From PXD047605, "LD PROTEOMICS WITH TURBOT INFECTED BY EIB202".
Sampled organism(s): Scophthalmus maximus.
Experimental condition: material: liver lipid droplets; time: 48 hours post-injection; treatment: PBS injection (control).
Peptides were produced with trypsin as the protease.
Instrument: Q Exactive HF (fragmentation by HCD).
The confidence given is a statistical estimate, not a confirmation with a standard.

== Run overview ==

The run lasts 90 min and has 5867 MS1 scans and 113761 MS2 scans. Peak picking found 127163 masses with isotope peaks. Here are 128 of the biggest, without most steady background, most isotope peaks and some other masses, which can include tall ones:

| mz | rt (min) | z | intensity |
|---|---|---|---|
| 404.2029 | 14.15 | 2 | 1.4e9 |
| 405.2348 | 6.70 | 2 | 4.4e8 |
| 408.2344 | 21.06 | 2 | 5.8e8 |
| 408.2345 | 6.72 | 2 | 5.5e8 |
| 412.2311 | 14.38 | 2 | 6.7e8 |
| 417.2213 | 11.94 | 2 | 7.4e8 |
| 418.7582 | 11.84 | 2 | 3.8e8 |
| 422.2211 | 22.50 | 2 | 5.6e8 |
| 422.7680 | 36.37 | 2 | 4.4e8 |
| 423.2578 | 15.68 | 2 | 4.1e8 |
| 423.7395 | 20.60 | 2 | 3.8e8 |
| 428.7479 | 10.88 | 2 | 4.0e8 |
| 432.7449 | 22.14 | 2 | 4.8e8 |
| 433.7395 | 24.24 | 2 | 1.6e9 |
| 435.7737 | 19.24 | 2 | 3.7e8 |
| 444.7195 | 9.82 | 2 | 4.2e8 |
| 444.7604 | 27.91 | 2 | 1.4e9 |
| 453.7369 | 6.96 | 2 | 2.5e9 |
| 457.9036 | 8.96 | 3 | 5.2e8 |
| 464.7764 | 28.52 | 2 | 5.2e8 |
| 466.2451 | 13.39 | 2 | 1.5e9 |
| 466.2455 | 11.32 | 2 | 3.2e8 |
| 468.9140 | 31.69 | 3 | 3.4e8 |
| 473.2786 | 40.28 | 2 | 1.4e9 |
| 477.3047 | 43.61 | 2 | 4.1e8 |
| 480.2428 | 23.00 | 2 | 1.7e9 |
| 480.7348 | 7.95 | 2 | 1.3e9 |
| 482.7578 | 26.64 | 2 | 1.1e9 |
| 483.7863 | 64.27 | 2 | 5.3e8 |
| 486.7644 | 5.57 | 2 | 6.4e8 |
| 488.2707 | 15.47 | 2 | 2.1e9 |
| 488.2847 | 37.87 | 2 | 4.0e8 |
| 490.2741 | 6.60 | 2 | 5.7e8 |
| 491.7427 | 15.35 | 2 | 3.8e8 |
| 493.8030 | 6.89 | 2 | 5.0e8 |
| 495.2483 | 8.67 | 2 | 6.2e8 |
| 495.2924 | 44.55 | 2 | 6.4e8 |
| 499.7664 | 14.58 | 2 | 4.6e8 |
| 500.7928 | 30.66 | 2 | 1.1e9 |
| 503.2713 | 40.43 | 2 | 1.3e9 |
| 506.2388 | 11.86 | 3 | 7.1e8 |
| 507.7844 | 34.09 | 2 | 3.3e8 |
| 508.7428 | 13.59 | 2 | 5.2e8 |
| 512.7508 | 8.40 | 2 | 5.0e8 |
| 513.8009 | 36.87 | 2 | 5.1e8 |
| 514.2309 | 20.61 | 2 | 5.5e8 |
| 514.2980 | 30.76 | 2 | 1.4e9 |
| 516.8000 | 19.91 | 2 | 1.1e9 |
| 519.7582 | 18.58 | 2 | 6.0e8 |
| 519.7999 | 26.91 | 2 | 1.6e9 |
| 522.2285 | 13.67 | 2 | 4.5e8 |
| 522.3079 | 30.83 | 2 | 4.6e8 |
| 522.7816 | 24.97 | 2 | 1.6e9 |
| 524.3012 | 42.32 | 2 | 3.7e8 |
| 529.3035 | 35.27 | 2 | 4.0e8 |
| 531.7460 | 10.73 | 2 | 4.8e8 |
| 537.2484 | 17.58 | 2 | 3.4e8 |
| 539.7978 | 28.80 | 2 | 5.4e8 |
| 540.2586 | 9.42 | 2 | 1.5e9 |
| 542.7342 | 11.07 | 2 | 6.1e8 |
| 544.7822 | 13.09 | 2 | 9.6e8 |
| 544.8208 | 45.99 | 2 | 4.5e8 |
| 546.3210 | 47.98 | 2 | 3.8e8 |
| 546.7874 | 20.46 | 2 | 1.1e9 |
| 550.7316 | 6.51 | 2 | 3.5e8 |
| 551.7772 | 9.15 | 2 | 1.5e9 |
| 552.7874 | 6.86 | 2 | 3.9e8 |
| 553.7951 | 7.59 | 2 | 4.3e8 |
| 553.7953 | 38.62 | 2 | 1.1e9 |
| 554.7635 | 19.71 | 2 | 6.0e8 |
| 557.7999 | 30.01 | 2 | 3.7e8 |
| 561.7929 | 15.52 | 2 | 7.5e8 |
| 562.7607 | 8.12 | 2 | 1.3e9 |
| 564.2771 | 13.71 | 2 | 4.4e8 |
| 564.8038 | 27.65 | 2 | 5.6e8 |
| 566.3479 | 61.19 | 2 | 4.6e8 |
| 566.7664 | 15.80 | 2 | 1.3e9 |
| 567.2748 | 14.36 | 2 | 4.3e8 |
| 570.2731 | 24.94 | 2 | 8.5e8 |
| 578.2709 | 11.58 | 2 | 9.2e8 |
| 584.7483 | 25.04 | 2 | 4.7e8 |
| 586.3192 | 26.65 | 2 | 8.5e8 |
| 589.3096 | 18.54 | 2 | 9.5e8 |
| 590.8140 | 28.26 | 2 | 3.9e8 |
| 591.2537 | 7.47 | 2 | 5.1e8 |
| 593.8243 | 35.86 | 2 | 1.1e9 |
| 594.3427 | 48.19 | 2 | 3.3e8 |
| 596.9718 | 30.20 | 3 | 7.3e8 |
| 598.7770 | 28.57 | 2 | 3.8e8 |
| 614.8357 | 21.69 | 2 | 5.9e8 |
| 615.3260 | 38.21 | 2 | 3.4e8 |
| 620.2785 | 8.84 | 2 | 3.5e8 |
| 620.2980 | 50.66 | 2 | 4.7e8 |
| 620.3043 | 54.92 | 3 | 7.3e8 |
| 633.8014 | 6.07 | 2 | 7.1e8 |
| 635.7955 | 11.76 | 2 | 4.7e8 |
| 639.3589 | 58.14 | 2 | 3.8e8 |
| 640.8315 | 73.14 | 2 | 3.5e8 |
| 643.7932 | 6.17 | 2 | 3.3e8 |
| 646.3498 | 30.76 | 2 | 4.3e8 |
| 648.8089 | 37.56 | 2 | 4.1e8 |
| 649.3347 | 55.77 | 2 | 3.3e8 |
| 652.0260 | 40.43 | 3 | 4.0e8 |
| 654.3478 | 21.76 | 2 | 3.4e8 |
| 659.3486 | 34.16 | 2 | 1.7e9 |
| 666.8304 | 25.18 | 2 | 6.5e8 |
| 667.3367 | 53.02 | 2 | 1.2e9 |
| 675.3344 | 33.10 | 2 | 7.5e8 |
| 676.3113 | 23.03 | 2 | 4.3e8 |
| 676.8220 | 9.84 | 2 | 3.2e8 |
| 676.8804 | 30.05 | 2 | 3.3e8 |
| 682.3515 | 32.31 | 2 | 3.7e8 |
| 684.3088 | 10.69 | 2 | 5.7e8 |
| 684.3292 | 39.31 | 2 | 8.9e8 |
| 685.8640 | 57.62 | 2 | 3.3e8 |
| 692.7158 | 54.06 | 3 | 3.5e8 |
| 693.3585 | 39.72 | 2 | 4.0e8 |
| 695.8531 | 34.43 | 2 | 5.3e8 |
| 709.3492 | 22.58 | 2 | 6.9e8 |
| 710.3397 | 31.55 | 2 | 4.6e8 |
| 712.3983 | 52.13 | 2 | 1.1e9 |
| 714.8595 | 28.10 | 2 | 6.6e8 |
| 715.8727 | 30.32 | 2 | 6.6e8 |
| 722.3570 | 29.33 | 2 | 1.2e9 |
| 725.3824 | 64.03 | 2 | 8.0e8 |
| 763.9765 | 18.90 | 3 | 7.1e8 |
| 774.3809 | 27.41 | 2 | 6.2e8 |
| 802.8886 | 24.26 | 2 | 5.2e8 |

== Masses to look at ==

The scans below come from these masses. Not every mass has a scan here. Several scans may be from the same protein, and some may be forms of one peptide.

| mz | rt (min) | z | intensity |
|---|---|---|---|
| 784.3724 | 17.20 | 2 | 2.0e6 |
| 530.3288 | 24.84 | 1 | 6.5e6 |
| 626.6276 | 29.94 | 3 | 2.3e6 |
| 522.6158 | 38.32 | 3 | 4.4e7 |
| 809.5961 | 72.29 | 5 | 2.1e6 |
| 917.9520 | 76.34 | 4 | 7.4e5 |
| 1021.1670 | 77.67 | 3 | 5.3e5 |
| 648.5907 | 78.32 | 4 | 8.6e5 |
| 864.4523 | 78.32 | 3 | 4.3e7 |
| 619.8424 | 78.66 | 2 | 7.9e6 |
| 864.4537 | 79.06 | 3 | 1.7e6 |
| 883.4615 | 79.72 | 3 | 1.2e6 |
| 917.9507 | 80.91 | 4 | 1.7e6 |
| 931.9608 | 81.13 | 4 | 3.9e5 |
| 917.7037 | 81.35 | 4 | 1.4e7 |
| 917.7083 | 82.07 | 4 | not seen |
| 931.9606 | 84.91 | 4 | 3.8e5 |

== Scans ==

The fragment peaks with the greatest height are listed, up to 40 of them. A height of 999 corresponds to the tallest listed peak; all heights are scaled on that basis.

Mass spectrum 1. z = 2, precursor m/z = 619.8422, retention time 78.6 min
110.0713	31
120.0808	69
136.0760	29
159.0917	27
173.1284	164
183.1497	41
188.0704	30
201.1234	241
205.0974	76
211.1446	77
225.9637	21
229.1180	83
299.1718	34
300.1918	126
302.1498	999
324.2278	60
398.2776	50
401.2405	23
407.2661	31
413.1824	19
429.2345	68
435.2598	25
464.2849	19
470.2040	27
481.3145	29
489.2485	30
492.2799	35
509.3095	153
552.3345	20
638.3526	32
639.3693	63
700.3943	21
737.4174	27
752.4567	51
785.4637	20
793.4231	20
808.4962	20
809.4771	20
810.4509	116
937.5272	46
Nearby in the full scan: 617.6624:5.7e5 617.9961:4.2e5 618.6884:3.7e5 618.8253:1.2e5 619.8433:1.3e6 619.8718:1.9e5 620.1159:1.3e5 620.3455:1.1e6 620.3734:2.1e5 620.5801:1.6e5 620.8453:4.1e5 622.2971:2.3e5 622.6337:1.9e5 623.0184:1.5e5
Sequence: SLVEPLLGQPW, near certain
From: Protein kinase domain-containing protein (F2P81_001827, A0A6A4TLH4)
Annotation:
- 159.0917: imm. W
- 173.1284: a2
- 183.1497: int(PL-28)
- 201.1234: b2
- 205.0974: y1
- 211.1446: int(PL)
- 229.1180: int(VE)
- 299.1718: int(LGQ)
- 300.1918: b3
- 302.1498: y2
- 324.2278: int(PLL)
- 401.2405: a4
- 413.1824: y3-17
- 429.2345: b4
- 470.2040: y4-17
- 509.3095: int(PLLGQ)
- 639.3693: b6
- 752.4567: b7
- 793.4231: y7-17
- 809.4771: b8
- 810.4509: y7
- 937.5272: b9

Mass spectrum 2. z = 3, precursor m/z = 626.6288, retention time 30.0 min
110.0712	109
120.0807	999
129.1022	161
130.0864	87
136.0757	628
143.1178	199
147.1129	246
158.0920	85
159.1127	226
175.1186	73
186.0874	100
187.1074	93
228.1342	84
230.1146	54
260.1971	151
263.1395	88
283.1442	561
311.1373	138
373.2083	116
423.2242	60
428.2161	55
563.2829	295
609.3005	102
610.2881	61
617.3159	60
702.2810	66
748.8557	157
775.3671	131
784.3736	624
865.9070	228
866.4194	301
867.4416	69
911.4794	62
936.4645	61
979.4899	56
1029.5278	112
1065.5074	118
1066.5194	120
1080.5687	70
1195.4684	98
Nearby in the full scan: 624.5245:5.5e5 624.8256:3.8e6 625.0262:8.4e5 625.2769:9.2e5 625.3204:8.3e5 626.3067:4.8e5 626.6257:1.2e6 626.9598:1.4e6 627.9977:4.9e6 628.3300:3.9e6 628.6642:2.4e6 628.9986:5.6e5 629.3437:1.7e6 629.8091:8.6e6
Sequence: FYATNDHYYSNEILK, very likely
From: Protein kinase domain-containing protein (F2P81_001827, A0A6A4TLH4)
Annotation:
- 110.0712: imm. H
- 120.0807: imm. F
- 129.1022: y1-18
- 130.0864: y1-17
- 136.0757: imm. Y
- 147.1129: y1
- 260.1971: y2
- 283.1442: a2
- 311.1373: b2
- 748.8557: y12^2+
- 775.3671: y13-18^2+
- 784.3736: y13^2+
- 865.9070: y14^2+
- 1029.5278: y8

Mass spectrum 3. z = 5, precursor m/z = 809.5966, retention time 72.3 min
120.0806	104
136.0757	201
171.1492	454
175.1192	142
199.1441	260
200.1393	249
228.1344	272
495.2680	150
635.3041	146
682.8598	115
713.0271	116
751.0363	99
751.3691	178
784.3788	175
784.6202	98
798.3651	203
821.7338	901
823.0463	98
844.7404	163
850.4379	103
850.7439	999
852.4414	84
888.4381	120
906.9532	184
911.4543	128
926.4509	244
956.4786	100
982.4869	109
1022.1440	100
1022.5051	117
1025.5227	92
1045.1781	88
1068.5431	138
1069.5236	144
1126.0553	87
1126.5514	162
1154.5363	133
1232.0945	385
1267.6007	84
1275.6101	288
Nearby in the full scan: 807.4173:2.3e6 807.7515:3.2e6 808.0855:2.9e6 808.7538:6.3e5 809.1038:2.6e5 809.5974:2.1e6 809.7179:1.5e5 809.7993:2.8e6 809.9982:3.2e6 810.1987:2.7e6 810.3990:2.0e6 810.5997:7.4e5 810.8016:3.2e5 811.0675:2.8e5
Sequence: VVSEGYYLANGINISPDN[Deamidated]SHVYVADLFDHNVHVLDR via the M+1 peak, very likely
From: Protein kinase domain-containing protein (F2P81_001827, A0A6A4TLH4)
Annotation:
- 120.0806: imm. F
- 136.0757: imm. Y
- 171.1492: a2
- 175.1192: y1
- 199.1441: b2
- 200.1393: int(IN-28)
- 228.1344: int(IN)
- 495.2680: y8^2+
- 635.3041: b6
- 682.8598: y11^2+
- 751.0363: y19^3+
- 751.3691: y19^3+ isotope
- 798.3651: b7
- 821.7338: y21^3+
- 850.7439: y22^3+
- 888.4381: y23^3+
- 906.9532: y15^2+
- 911.4543: b8
- 926.4509: y24^3+
- 956.4786: y16^2+
- 982.4869: b9
- 1068.5431: y18^2+
- 1126.0553: y19^2+
- 1126.5514: y19^2+ isotope
- 1232.0945: y21^2+
- 1275.6101: y22^2+

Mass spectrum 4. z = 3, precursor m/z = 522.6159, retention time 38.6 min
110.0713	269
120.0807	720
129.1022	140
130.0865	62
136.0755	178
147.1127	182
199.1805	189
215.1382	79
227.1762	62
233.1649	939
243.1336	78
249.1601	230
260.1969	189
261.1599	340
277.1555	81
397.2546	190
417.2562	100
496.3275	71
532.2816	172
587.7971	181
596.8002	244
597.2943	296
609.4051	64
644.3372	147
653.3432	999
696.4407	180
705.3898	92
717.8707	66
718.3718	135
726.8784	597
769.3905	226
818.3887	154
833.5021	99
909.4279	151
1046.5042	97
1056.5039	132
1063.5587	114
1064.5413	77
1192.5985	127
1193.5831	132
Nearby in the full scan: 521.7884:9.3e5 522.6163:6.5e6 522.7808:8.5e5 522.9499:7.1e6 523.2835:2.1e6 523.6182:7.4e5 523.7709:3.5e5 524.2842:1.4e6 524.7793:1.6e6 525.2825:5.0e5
Sequence: IFLEDDHSLVHLK, near certain
From: Protein kinase domain-containing protein (F2P81_001827, A0A6A4TLH4)
Annotation:
- 110.0713: imm. H
- 120.0807: imm. F
- 129.1022: y1-18
- 130.0865: y1-17
- 147.1127: y1
- 215.1382: int(LE-28)
- 233.1649: a2
- 243.1336: int(LE)
- 260.1969: y2
- 261.1599: b2
- 397.2546: y3
- 417.2562: y7^2+
- 496.3275: y4
- 532.2816: y9^2+
- 587.7971: y10-18^2+
- 596.8002: y10^2+
- 609.4051: y5
- 644.3372: y11-18^2+
- 653.3432: y11^2+
- 696.4407: y6
- 717.8707: y12-18^2+
- 718.3718: y12-17^2+
- 726.8784: y12^2+
- 833.5021: y7
- 1063.5587: y9
- 1192.5985: y10

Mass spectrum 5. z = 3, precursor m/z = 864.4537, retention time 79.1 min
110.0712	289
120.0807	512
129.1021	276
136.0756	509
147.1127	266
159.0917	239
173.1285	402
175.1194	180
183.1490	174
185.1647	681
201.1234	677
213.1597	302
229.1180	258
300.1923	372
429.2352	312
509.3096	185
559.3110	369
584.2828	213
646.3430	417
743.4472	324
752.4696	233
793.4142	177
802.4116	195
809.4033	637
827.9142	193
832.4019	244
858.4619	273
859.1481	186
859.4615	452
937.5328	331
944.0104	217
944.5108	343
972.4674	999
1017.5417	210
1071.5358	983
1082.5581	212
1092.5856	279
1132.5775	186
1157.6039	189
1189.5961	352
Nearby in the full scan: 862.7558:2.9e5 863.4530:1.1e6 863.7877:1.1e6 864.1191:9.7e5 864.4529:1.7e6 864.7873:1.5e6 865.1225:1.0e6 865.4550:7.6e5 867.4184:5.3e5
Compared with scan 1, this peptide measures about 1352.67 Da heavier. Shared peaks include scan 1's b2, b3, b4 and b9.
Sequence: SLVEPLLGQPWSNVVYYSPTDVK, near certain
From: Protein kinase domain-containing protein (F2P81_001827, A0A6A4TLH4)
Annotation:
- 129.1021: y1-18
- 136.0756: imm. Y
- 147.1127: y1
- 159.0917: imm. W
- 173.1285: a2
- 185.1647: int(LV-28)
- 201.1234: b2
- 213.1597: int(LV)
- 229.1180: int(VE)
- 300.1923: b3
- 429.2352: b4
- 509.3096: int(PLLGQ)
- 559.3110: y5
- 584.2828: int(PWSNV)
- 646.3430: y6
- 809.4033: y7
- 827.9142: y14^2+
- 937.5328: b9
- 972.4674: y8
- 1071.5358: y9

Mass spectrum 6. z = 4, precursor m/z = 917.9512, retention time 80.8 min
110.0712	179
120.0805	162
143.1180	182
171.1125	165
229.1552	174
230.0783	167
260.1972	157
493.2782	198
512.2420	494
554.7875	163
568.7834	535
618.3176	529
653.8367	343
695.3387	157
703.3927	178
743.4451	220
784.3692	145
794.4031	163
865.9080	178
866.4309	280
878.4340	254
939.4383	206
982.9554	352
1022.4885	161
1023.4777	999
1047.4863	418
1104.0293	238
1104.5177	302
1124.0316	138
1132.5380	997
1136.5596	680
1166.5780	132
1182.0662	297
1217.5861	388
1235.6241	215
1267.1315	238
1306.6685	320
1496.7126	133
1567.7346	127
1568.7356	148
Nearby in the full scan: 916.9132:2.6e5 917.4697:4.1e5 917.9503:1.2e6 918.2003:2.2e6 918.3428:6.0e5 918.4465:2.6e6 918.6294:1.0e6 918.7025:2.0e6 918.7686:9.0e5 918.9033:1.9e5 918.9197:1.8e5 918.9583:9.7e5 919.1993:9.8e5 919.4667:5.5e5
Compared with scan 2, the neutral mass is about 1790.91 Da heavier. Recurring here: scan 2's y2, y13^2+ and y14^2+.
Sequence: HELLN[Deamidated]SVNDIVAVGIESFYATNDHYYSNEILK, very likely
From: Protein kinase domain-containing protein (F2P81_001827, A0A6A4TLH4)
Annotation:
- 110.0712: imm. H
- 120.0805: imm. F
- 143.1180: int(VA-28)
- 171.1125: int(VA)
- 230.0783: int(ND)
- 260.1972: y2
- 493.2782: b4
- 512.2420: b9^2+
- 568.7834: b10^2+
- 618.3176: b11^2+
- 653.8367: b12^2+
- 695.3387: b6
- 703.3927: y6
- 784.3692: y13^2+
- 794.4031: b7
- 865.9080: y14^2+
- 939.4383: y15^2+
- 982.9554: y16^2+
- 1023.4777: b9
- 1047.4863: y17^2+
- 1104.0293: y18^2+
- 1124.0316: y19-17^2+
- 1132.5380: y19^2+
- 1136.5596: b10
- 1166.5780: y9
- 1182.0662: y20^2+
- 1217.5861: y21^2+
- 1235.6241: b11
- 1267.1315: y22^2+
- 1306.6685: b12
- 1496.7126: y12
- 1567.7346: y13
- 1568.7356: y13 isotope

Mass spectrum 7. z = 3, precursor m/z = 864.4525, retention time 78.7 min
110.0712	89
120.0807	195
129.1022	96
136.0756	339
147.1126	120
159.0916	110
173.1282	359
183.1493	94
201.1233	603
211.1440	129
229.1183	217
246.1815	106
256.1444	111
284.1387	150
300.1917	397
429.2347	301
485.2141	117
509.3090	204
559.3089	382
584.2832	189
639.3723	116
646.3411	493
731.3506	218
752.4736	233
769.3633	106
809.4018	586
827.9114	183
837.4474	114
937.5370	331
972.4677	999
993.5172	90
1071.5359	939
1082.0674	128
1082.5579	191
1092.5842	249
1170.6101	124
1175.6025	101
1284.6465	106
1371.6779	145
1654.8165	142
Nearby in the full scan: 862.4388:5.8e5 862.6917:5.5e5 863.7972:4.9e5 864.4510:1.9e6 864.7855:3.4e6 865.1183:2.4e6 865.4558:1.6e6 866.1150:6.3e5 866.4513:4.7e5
Same precursor as scan 5 and at about the same time. The peaks in common include scan 5's b9, y1, y5, y6, y7, y8, y9 and y14^2+.
Sequence: SLVEPLLGQPWSNVVYYSPTDVK, near certain
From: Protein kinase domain-containing protein (F2P81_001827, A0A6A4TLH4)
Annotation:
- 129.1022: y1-18
- 136.0756: imm. Y
- 147.1126: y1
- 159.0916: imm. W
- 173.1282: a2
- 183.1493: int(PL-28)
- 201.1233: b2
- 211.1440: int(PL)
- 229.1183: int(VE)
- 246.1815: y2
- 256.1444: int(PW-28)
- 284.1387: int(PW)
- 300.1917: b3
- 429.2347: b4
- 485.2141: int(PWSN)
- 509.3090: int(PLLGQ)
- 559.3089: y5
- 584.2832: int(PWSNV)
- 639.3723: b6
- 646.3411: y6
- 809.4018: y7
- 827.9114: y14^2+
- 937.5370: b9
- 972.4677: y8
- 1071.5359: y9
- 1082.0674: y19^2+
- 1170.6101: y10
- 1284.6465: y11
- 1371.6779: y12
- 1654.8165: y14

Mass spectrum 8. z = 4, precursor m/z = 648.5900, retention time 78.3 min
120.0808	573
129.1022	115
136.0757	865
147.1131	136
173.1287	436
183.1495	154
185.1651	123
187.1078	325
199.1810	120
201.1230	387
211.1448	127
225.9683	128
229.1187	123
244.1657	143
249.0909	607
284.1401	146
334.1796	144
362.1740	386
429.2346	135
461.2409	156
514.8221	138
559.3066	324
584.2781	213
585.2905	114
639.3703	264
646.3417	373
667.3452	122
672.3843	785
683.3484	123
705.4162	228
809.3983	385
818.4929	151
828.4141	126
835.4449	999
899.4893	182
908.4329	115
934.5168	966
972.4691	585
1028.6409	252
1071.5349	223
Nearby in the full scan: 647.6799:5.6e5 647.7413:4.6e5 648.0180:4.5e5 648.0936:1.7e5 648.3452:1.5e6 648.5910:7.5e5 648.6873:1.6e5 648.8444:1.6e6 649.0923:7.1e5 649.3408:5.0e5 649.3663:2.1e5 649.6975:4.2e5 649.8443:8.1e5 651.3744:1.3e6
The same neutral mass as scan 7, in a different charge state and at about the same time. Shared peaks include scan 7's b4, b6, y1, y5, y6, y7, y8 and y9.
Sequence: SLVEPLLGQPWSNVVYYSPTDVK, very likely
From: Protein kinase domain-containing protein (F2P81_001827, A0A6A4TLH4)
Annotation:
- 129.1022: y1-18
- 136.0757: imm. Y
- 147.1131: y1
- 173.1287: a2
- 201.1230: b2
- 429.2346: b4
- 559.3066: y5
- 584.2781: int(PWSNV)
- 639.3703: b6
- 646.3417: y6
- 683.3484: int(PWSNVV)
- 809.3983: y7
- 972.4691: y8
- 1071.5349: y9

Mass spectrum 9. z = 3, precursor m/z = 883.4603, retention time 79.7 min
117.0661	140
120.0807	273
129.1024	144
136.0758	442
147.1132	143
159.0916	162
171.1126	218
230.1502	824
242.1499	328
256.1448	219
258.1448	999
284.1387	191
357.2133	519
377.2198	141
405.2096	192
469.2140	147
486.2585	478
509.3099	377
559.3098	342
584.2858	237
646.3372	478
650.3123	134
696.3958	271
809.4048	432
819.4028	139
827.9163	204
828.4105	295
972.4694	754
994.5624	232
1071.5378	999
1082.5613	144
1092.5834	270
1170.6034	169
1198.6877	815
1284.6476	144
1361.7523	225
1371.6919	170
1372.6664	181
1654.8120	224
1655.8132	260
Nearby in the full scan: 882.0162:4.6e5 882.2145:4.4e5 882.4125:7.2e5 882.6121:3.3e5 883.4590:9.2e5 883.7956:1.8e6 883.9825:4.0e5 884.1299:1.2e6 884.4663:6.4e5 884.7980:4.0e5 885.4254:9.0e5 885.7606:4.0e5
Compared with scan 5, this peptide measures about 57.02 Da heavier. Shared peaks include that scan's y1, y5, y6, y7, y8, y9 and y14^2+. Shifted by that mass: scan 5's b2 to 258.1448, b3 to 357.2133, b4 to 486.2585, b9 to 994.5624.
Sequence: [Carbamidomethyl]-SLVEPLLGQPWSNVVYYSPTDVK, likely
From: Protein kinase domain-containing protein (F2P81_001827, A0A6A4TLH4), if the peptide is right
Annotation:
- 117.0661: a1
- 129.1024: y1-18
- 136.0758: imm. Y
- 147.1132: y1
- 159.0916: imm. W
- 171.1126: int(LG)
- 230.1502: a2
- 256.1448: int(PW-28)
- 258.1448: b2
- 284.1387: int(PW)
- 357.2133: b3
- 405.2096: y7^2+
- 486.2585: b4
- 509.3099: int(PLLGQ)
- 559.3098: y5
- 584.2858: int(PWSNV)
- 646.3372: y6
- 696.3958: b6
- 809.4048: y7
- 819.4028: y14-17^2+
- 827.9163: y14^2+
- 828.4105: y14^2+ isotope
- 972.4694: y8
- 994.5624: b9
- 1071.5378: y9
- 1170.6034: y10
- 1284.6476: y11
- 1371.6919: y12
- 1654.8120: y14
- 1655.8132: y14 isotope

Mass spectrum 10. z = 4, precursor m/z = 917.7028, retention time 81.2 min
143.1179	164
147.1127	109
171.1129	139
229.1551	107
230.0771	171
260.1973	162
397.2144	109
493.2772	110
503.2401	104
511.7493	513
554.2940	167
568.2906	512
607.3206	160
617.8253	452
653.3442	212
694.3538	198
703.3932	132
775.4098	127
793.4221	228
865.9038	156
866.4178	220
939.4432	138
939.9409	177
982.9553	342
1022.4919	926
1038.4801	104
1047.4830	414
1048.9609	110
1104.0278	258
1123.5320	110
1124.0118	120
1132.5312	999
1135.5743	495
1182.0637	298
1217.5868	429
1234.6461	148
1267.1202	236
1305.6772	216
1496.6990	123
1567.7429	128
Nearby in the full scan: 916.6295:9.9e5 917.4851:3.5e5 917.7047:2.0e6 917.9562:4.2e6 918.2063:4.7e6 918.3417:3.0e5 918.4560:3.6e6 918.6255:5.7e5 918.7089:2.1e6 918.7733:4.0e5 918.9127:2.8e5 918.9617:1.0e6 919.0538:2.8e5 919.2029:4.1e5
Relative to scan 6, the neutral mass is about 0.99 Da lighter. Recurring here: scan 6's y15^2+, y16^2+, y17^2+, y18^2+, y19^2+, y20^2+, y21^2+ and y22^2+. Moved by the same mass, divided by the ion's charge: that scan's b6 to 694.3538, b7 to 793.4221, b9 to 1022.4919, b9^2+ to 511.7493, b10 to 1135.5743.
Sequence: HELLNSVNDIVAVGIESFYATNDHYYSNEILK, near certain
From: Protein kinase domain-containing protein (F2P81_001827, A0A6A4TLH4)
Annotation:
- 143.1179: int(VA-28)
- 147.1127: y1
- 171.1129: int(VA)
- 230.0771: int(ND)
- 260.1973: y2
- 397.2144: b7^2+
- 493.2772: b4
- 503.2401: b9-17^2+
- 511.7493: b9^2+
- 568.2906: b10^2+
- 607.3206: b5
- 617.8253: b11^2+
- 653.3442: b12^2+
- 694.3538: b6
- 703.3932: y6
- 775.4098: b7-18
- 793.4221: b7
- 865.9038: y14^2+
- 939.4432: y15^2+
- 939.9409: y15^2+ isotope
- 982.9553: y16^2+
- 1022.4919: b9
- 1038.4801: y17-18^2+
- 1047.4830: y17^2+
- 1104.0278: y18^2+
- 1123.5320: y19-18^2+
- 1124.0118: y19-17^2+
- 1132.5312: y19^2+
- 1135.5743: b10
- 1182.0637: y20^2+
- 1217.5868: y21^2+
- 1234.6461: b11
- 1267.1202: y22^2+
- 1305.6772: b12
- 1496.6990: y12
- 1567.7429: y13

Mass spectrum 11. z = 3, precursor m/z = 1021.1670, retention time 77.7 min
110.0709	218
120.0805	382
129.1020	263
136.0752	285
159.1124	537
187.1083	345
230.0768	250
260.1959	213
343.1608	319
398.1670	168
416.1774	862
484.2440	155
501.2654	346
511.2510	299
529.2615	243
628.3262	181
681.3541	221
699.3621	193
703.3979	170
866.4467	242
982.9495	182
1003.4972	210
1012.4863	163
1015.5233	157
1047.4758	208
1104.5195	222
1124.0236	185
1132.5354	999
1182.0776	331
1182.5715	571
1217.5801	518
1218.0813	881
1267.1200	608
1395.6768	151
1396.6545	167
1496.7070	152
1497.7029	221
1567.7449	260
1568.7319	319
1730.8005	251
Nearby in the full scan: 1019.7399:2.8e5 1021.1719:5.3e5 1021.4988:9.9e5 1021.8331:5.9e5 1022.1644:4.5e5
Compared with scan 10, this peptide measures about 606.30 Da lighter. Shared peaks include scan 10's y12, y13, y16^2+, y17^2+, y19^2+, y20^2+, y21^2+ and y22^2+. Moved by the same mass: scan 10's b10 to 529.2615 (b5 here), b12 to 699.3621 (b7 here).
Sequence: SVNDIVAVGIESFYATNDHYYSNEILK, near certain
From: Protein kinase domain-containing protein (F2P81_001827, A0A6A4TLH4)
Annotation:
- 110.0709: imm. H
- 120.0805: imm. F
- 129.1020: y1-18
- 136.0752: imm. Y
- 159.1124: a2
- 187.1083: b2
- 230.0768: int(ND)
- 260.1959: y2
- 343.1608: int(NDI)
- 398.1670: b4-18
- 416.1774: b4
- 501.2654: a5
- 511.2510: b5-18
- 529.2615: b5
- 628.3262: b6
- 681.3541: b7-18
- 699.3621: b7
- 703.3979: y6
- 866.4467: y7
- 982.9495: y16^2+
- 1012.4863: y8-17
- 1047.4758: y17^2+
- 1124.0236: y19-17^2+
- 1132.5354: y19^2+
- 1182.0776: y20^2+
- 1182.5715: y20^2+ isotope
- 1217.5801: y21^2+
- 1218.0813: y21^2+ isotope
- 1267.1200: y22^2+
- 1395.6768: y11
- 1496.7070: y12
- 1497.7029: y12 isotope
- 1567.7449: y13
- 1730.8005: y14

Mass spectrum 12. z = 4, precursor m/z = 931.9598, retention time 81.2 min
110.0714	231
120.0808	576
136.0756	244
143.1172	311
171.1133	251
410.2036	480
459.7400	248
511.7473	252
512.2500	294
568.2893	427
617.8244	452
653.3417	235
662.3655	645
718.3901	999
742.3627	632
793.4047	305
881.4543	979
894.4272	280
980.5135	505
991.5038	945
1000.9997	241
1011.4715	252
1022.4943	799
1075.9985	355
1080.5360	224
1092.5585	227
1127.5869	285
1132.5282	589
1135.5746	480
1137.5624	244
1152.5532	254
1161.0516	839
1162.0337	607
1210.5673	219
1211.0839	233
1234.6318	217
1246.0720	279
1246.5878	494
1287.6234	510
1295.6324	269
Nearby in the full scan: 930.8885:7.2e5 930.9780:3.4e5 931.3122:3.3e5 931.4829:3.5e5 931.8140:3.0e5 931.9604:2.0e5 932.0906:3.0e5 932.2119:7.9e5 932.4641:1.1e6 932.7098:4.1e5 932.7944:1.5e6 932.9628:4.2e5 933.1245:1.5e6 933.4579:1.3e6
Sequence: HELLNSVNDIVAVGIESFYATNDH[Carbamidomethyl]YYSNEILK, long shot or HELLNSVNDIVAVGIESFYATNDHYYSNE[Carbamidomethyl]ILK, long shot
These differ only in where the modification sits.
From: Protein kinase domain-containing protein (F2P81_001827, A0A6A4TLH4), if the peptide is right
Annotation, taking the likeliest candidate:
- 110.0714: imm. H
- 120.0808: imm. F
- 136.0756: imm. Y
- 143.1172: int(VA-28)
- 171.1133: int(VA)
- 511.7473: b9^2+
- 512.2500: b9^2+ isotope
- 568.2893: b10^2+
- 617.8244: b11^2+
- 653.3417: b12^2+
- 793.4047: b7
- 894.4272: y14^2+
- 1011.4715: y16^2+
- 1022.4943: b9
- 1075.9985: y17^2+
- 1132.5282: y18^2+
- 1135.5746: b10
- 1161.0516: y19^2+
- 1210.5673: y20^2+
- 1234.6318: b11
- 1246.0720: y21^2+
- 1295.6324: y22^2+

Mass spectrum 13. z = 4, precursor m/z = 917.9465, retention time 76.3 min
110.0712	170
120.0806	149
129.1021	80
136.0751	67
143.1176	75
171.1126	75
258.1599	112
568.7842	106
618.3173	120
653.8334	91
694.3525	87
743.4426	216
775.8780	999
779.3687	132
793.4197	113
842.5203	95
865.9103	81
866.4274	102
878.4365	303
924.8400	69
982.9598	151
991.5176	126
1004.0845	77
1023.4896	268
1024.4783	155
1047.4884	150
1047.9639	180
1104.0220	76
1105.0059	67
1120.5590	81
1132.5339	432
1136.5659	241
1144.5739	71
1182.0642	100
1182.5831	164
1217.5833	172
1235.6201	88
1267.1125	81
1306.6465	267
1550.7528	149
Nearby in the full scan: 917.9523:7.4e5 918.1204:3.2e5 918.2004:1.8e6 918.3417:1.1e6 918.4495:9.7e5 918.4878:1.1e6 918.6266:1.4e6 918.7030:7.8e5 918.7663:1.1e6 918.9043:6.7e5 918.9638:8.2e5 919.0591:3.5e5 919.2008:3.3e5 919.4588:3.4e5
The same precursor as scan 6, but 4 min earlier. A modification may sit on another residue here, which would move the fragments between the two sites. Shared peaks include that scan's y14^2+, y16^2+, y17^2+, y18^2+, y19^2+, y20^2+, y21^2+ and y22^2+.
Sequence: HELLNSVN[Deamidated]DIVAVGIESFYATNDHYYSNEILK, very likely
From: Protein kinase domain-containing protein (F2P81_001827, A0A6A4TLH4)
Annotation:
- 110.0712: imm. H
- 120.0806: imm. F
- 129.1021: y1-18
- 136.0751: imm. Y
- 143.1176: int(VA-28)
- 171.1126: int(VA)
- 568.7842: b10^2+
- 618.3173: b11^2+
- 653.8334: b12^2+
- 694.3525: b6
- 793.4197: b7
- 865.9103: y14^2+
- 982.9598: y16^2+
- 1023.4896: b9
- 1047.4884: y17^2+
- 1104.0220: y18^2+
- 1132.5339: y19^2+
- 1136.5659: b10
- 1182.0642: y20^2+
- 1217.5833: y21^2+
- 1235.6201: b11
- 1267.1125: y22^2+
- 1306.6465: b12

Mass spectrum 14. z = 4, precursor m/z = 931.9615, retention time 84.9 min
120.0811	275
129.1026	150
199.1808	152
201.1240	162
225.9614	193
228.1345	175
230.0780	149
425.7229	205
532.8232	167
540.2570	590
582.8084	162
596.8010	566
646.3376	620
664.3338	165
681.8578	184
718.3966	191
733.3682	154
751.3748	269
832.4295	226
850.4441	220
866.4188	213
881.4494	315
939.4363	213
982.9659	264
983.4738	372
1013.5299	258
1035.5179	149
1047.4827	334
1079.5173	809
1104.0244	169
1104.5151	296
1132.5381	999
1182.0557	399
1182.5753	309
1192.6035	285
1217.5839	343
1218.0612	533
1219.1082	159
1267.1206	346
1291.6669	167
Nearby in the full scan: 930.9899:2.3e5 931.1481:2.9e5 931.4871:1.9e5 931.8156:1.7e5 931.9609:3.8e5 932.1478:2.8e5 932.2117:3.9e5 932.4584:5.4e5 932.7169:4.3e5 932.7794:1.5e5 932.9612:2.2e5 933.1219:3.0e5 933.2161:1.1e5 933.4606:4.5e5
Sequence: H[Carbamidomethyl]ELLNSVNDIVAVGIESFYATNDHYYSNEILK, long shot or HE[Carbamidomethyl]LLNSVNDIVAVGIESFYATNDHYYSNEILK, long shot
These differ only in where the modification sits.
From: Protein kinase domain-containing protein (F2P81_001827, A0A6A4TLH4), if the peptide is right
Annotation, taking the likeliest candidate:
- 120.0811: imm. F
- 129.1026: y1-18
- 228.1345: int(LN)
- 230.0780: int(ND)
- 425.7229: b7^2+
- 540.2570: b9^2+
- 596.8010: b10^2+
- 646.3376: b11^2+
- 664.3338: b5
- 681.8578: b12^2+
- 733.3682: b6-18
- 751.3748: b6
- 832.4295: b7-18
- 850.4441: b7
- 939.4363: y15^2+
- 982.9659: y16^2+
- 983.4738: y16^2+ isotope
- 1047.4827: y17^2+
- 1079.5173: b9
- 1104.0244: y18^2+
- 1132.5381: y19^2+
- 1182.0557: y20^2+
- 1192.6035: b10
- 1217.5839: y21^2+
- 1267.1206: y22^2+
- 1291.6669: b11

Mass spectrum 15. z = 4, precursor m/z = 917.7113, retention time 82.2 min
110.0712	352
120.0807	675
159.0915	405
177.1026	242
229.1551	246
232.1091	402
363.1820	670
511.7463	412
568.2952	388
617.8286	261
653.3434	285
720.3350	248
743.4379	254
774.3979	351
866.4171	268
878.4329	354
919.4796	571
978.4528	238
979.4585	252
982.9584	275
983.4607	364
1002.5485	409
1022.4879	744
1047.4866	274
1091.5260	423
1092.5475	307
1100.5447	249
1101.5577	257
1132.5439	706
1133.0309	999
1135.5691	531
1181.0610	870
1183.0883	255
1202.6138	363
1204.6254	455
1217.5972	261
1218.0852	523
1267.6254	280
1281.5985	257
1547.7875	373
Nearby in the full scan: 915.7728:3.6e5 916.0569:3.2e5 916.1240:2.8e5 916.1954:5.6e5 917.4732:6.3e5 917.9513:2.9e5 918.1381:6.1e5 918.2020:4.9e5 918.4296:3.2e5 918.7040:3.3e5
The same precursor as scan 10. Shared peaks include that scan's b10, b10^2+, b11^2+, b12^2+, y16^2+, y17^2+, y19^2+ and y21^2+.
Sequence: HELLNSVNDIVAVGIESFYATNDHYYSNEILK, very likely
From: Protein kinase domain-containing protein (F2P81_001827, A0A6A4TLH4)
Annotation:
- 110.0712: imm. H
- 120.0807: imm. F
- 511.7463: b9^2+
- 568.2952: b10^2+
- 617.8286: b11^2+
- 653.3434: b12^2+
- 982.9584: y16^2+
- 983.4607: y16^2+ isotope
- 1022.4879: b9
- 1047.4866: y17^2+
- 1132.5439: y19^2+
- 1135.5691: b10
- 1217.5972: y21^2+
- 1281.5985: y10

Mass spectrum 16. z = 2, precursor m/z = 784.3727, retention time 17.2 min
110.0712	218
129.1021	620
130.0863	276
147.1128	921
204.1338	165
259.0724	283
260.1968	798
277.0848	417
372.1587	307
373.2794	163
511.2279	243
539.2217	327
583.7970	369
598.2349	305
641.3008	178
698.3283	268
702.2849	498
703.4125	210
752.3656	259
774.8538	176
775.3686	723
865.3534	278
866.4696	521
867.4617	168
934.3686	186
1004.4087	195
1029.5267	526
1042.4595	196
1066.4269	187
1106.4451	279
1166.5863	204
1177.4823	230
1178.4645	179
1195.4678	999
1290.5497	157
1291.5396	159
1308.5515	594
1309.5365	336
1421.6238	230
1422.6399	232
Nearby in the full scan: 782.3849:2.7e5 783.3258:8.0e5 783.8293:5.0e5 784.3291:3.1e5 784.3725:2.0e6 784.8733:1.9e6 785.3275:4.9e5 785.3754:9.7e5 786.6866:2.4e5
Relative to scan 2, this peptide measures about 310.13 Da lighter. Shared peaks include that scan's y1, y2 and y8.
Sequence: ATNDHYYSNEILK, near certain
From: Protein kinase domain-containing protein (F2P81_001827, A0A6A4TLH4)
Annotation:
- 110.0712: imm. H
- 129.1021: y1-18
- 130.0863: y1-17
- 147.1128: y1
- 260.1968: y2
- 373.2794: y3
- 511.2279: a5
- 539.2217: b5
- 583.7970: y9^2+
- 598.2349: b10^2+
- 641.3008: y10^2+
- 698.3283: y11^2+
- 702.2849: b6
- 775.3686: precursor-18^2+
- 865.3534: b7
- 866.4696: y7
- 934.3686: b8-18
- 1029.5267: y8
- 1066.4269: b9
- 1166.5863: y9
- 1195.4678: b10
- 1290.5497: b11-18
- 1291.5396: b11-17
- 1308.5515: b11
- 1421.6238: b12

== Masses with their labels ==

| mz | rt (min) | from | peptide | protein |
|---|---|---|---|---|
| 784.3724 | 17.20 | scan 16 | ATNDHYYSNEILK | Protein kinase domain-containing protein (A0A6A4TLH4) |
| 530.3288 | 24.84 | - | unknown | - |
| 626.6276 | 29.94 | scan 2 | FYATNDHYYSNEILK | Protein kinase domain-containing protein (A0A6A4TLH4) |
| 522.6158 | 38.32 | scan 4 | IFLEDDHSLVHLK | Protein kinase domain-containing protein (A0A6A4TLH4) |
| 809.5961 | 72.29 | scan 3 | VVSEGYYLANGINISPDN[Deamidated]SHVYVADLFDHNVHVLDR via the M+1 peak | Protein kinase domain-containing protein (A0A6A4TLH4) |
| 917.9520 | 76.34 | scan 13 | HELLNSVN[Deamidated]DIVAVGIESFYATNDHYYSNEILK | Protein kinase domain-containing protein (A0A6A4TLH4) |
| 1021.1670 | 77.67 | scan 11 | SVNDIVAVGIESFYATNDHYYSNEILK | Protein kinase domain-containing protein (A0A6A4TLH4) |
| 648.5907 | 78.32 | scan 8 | SLVEPLLGQPWSNVVYYSPTDVK | Protein kinase domain-containing protein (A0A6A4TLH4) |
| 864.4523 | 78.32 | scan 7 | SLVEPLLGQPWSNVVYYSPTDVK | Protein kinase domain-containing protein (A0A6A4TLH4) |
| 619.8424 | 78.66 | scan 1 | SLVEPLLGQPW | Protein kinase domain-containing protein (A0A6A4TLH4) |
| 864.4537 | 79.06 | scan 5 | SLVEPLLGQPWSNVVYYSPTDVK | Protein kinase domain-containing protein (A0A6A4TLH4) |
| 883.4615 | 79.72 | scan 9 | [Carbamidomethyl]-SLVEPLLGQPWSNVVYYSPTDVK (uncertain) | Protein kinase domain-containing protein (A0A6A4TLH4), if the peptide is right |
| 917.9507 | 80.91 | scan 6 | HELLN[Deamidated]SVNDIVAVGIESFYATNDHYYSNEILK | Protein kinase domain-containing protein (A0A6A4TLH4) |
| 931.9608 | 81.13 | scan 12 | HELLNSVNDIVAVGIESFYATNDH[Carbamidomethyl]YYSNEILK (only a guess) | Protein kinase domain-containing protein (A0A6A4TLH4), if the peptide is right |
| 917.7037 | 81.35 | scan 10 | HELLNSVNDIVAVGIESFYATNDHYYSNEILK | Protein kinase domain-containing protein (A0A6A4TLH4) |
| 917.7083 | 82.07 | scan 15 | HELLNSVNDIVAVGIESFYATNDHYYSNEILK | Protein kinase domain-containing protein (A0A6A4TLH4) |
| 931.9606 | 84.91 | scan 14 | H[Carbamidomethyl]ELLNSVNDIVAVGIESFYATNDHYYSNEILK (only a guess) | Protein kinase domain-containing protein (A0A6A4TLH4), if the peptide is right |

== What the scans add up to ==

- Scans 1, 2, 3, 4, 5, 6, 7, 8, 10, 11, 13, 15 and 16: 8 peptides of Protein kinase domain-containing protein (F2P81_001827, A0A6A4TLH4). These scans cover residues 584-596 and 600-690 of its 847 residues. Scans 9, 12 and 14 may belong here too.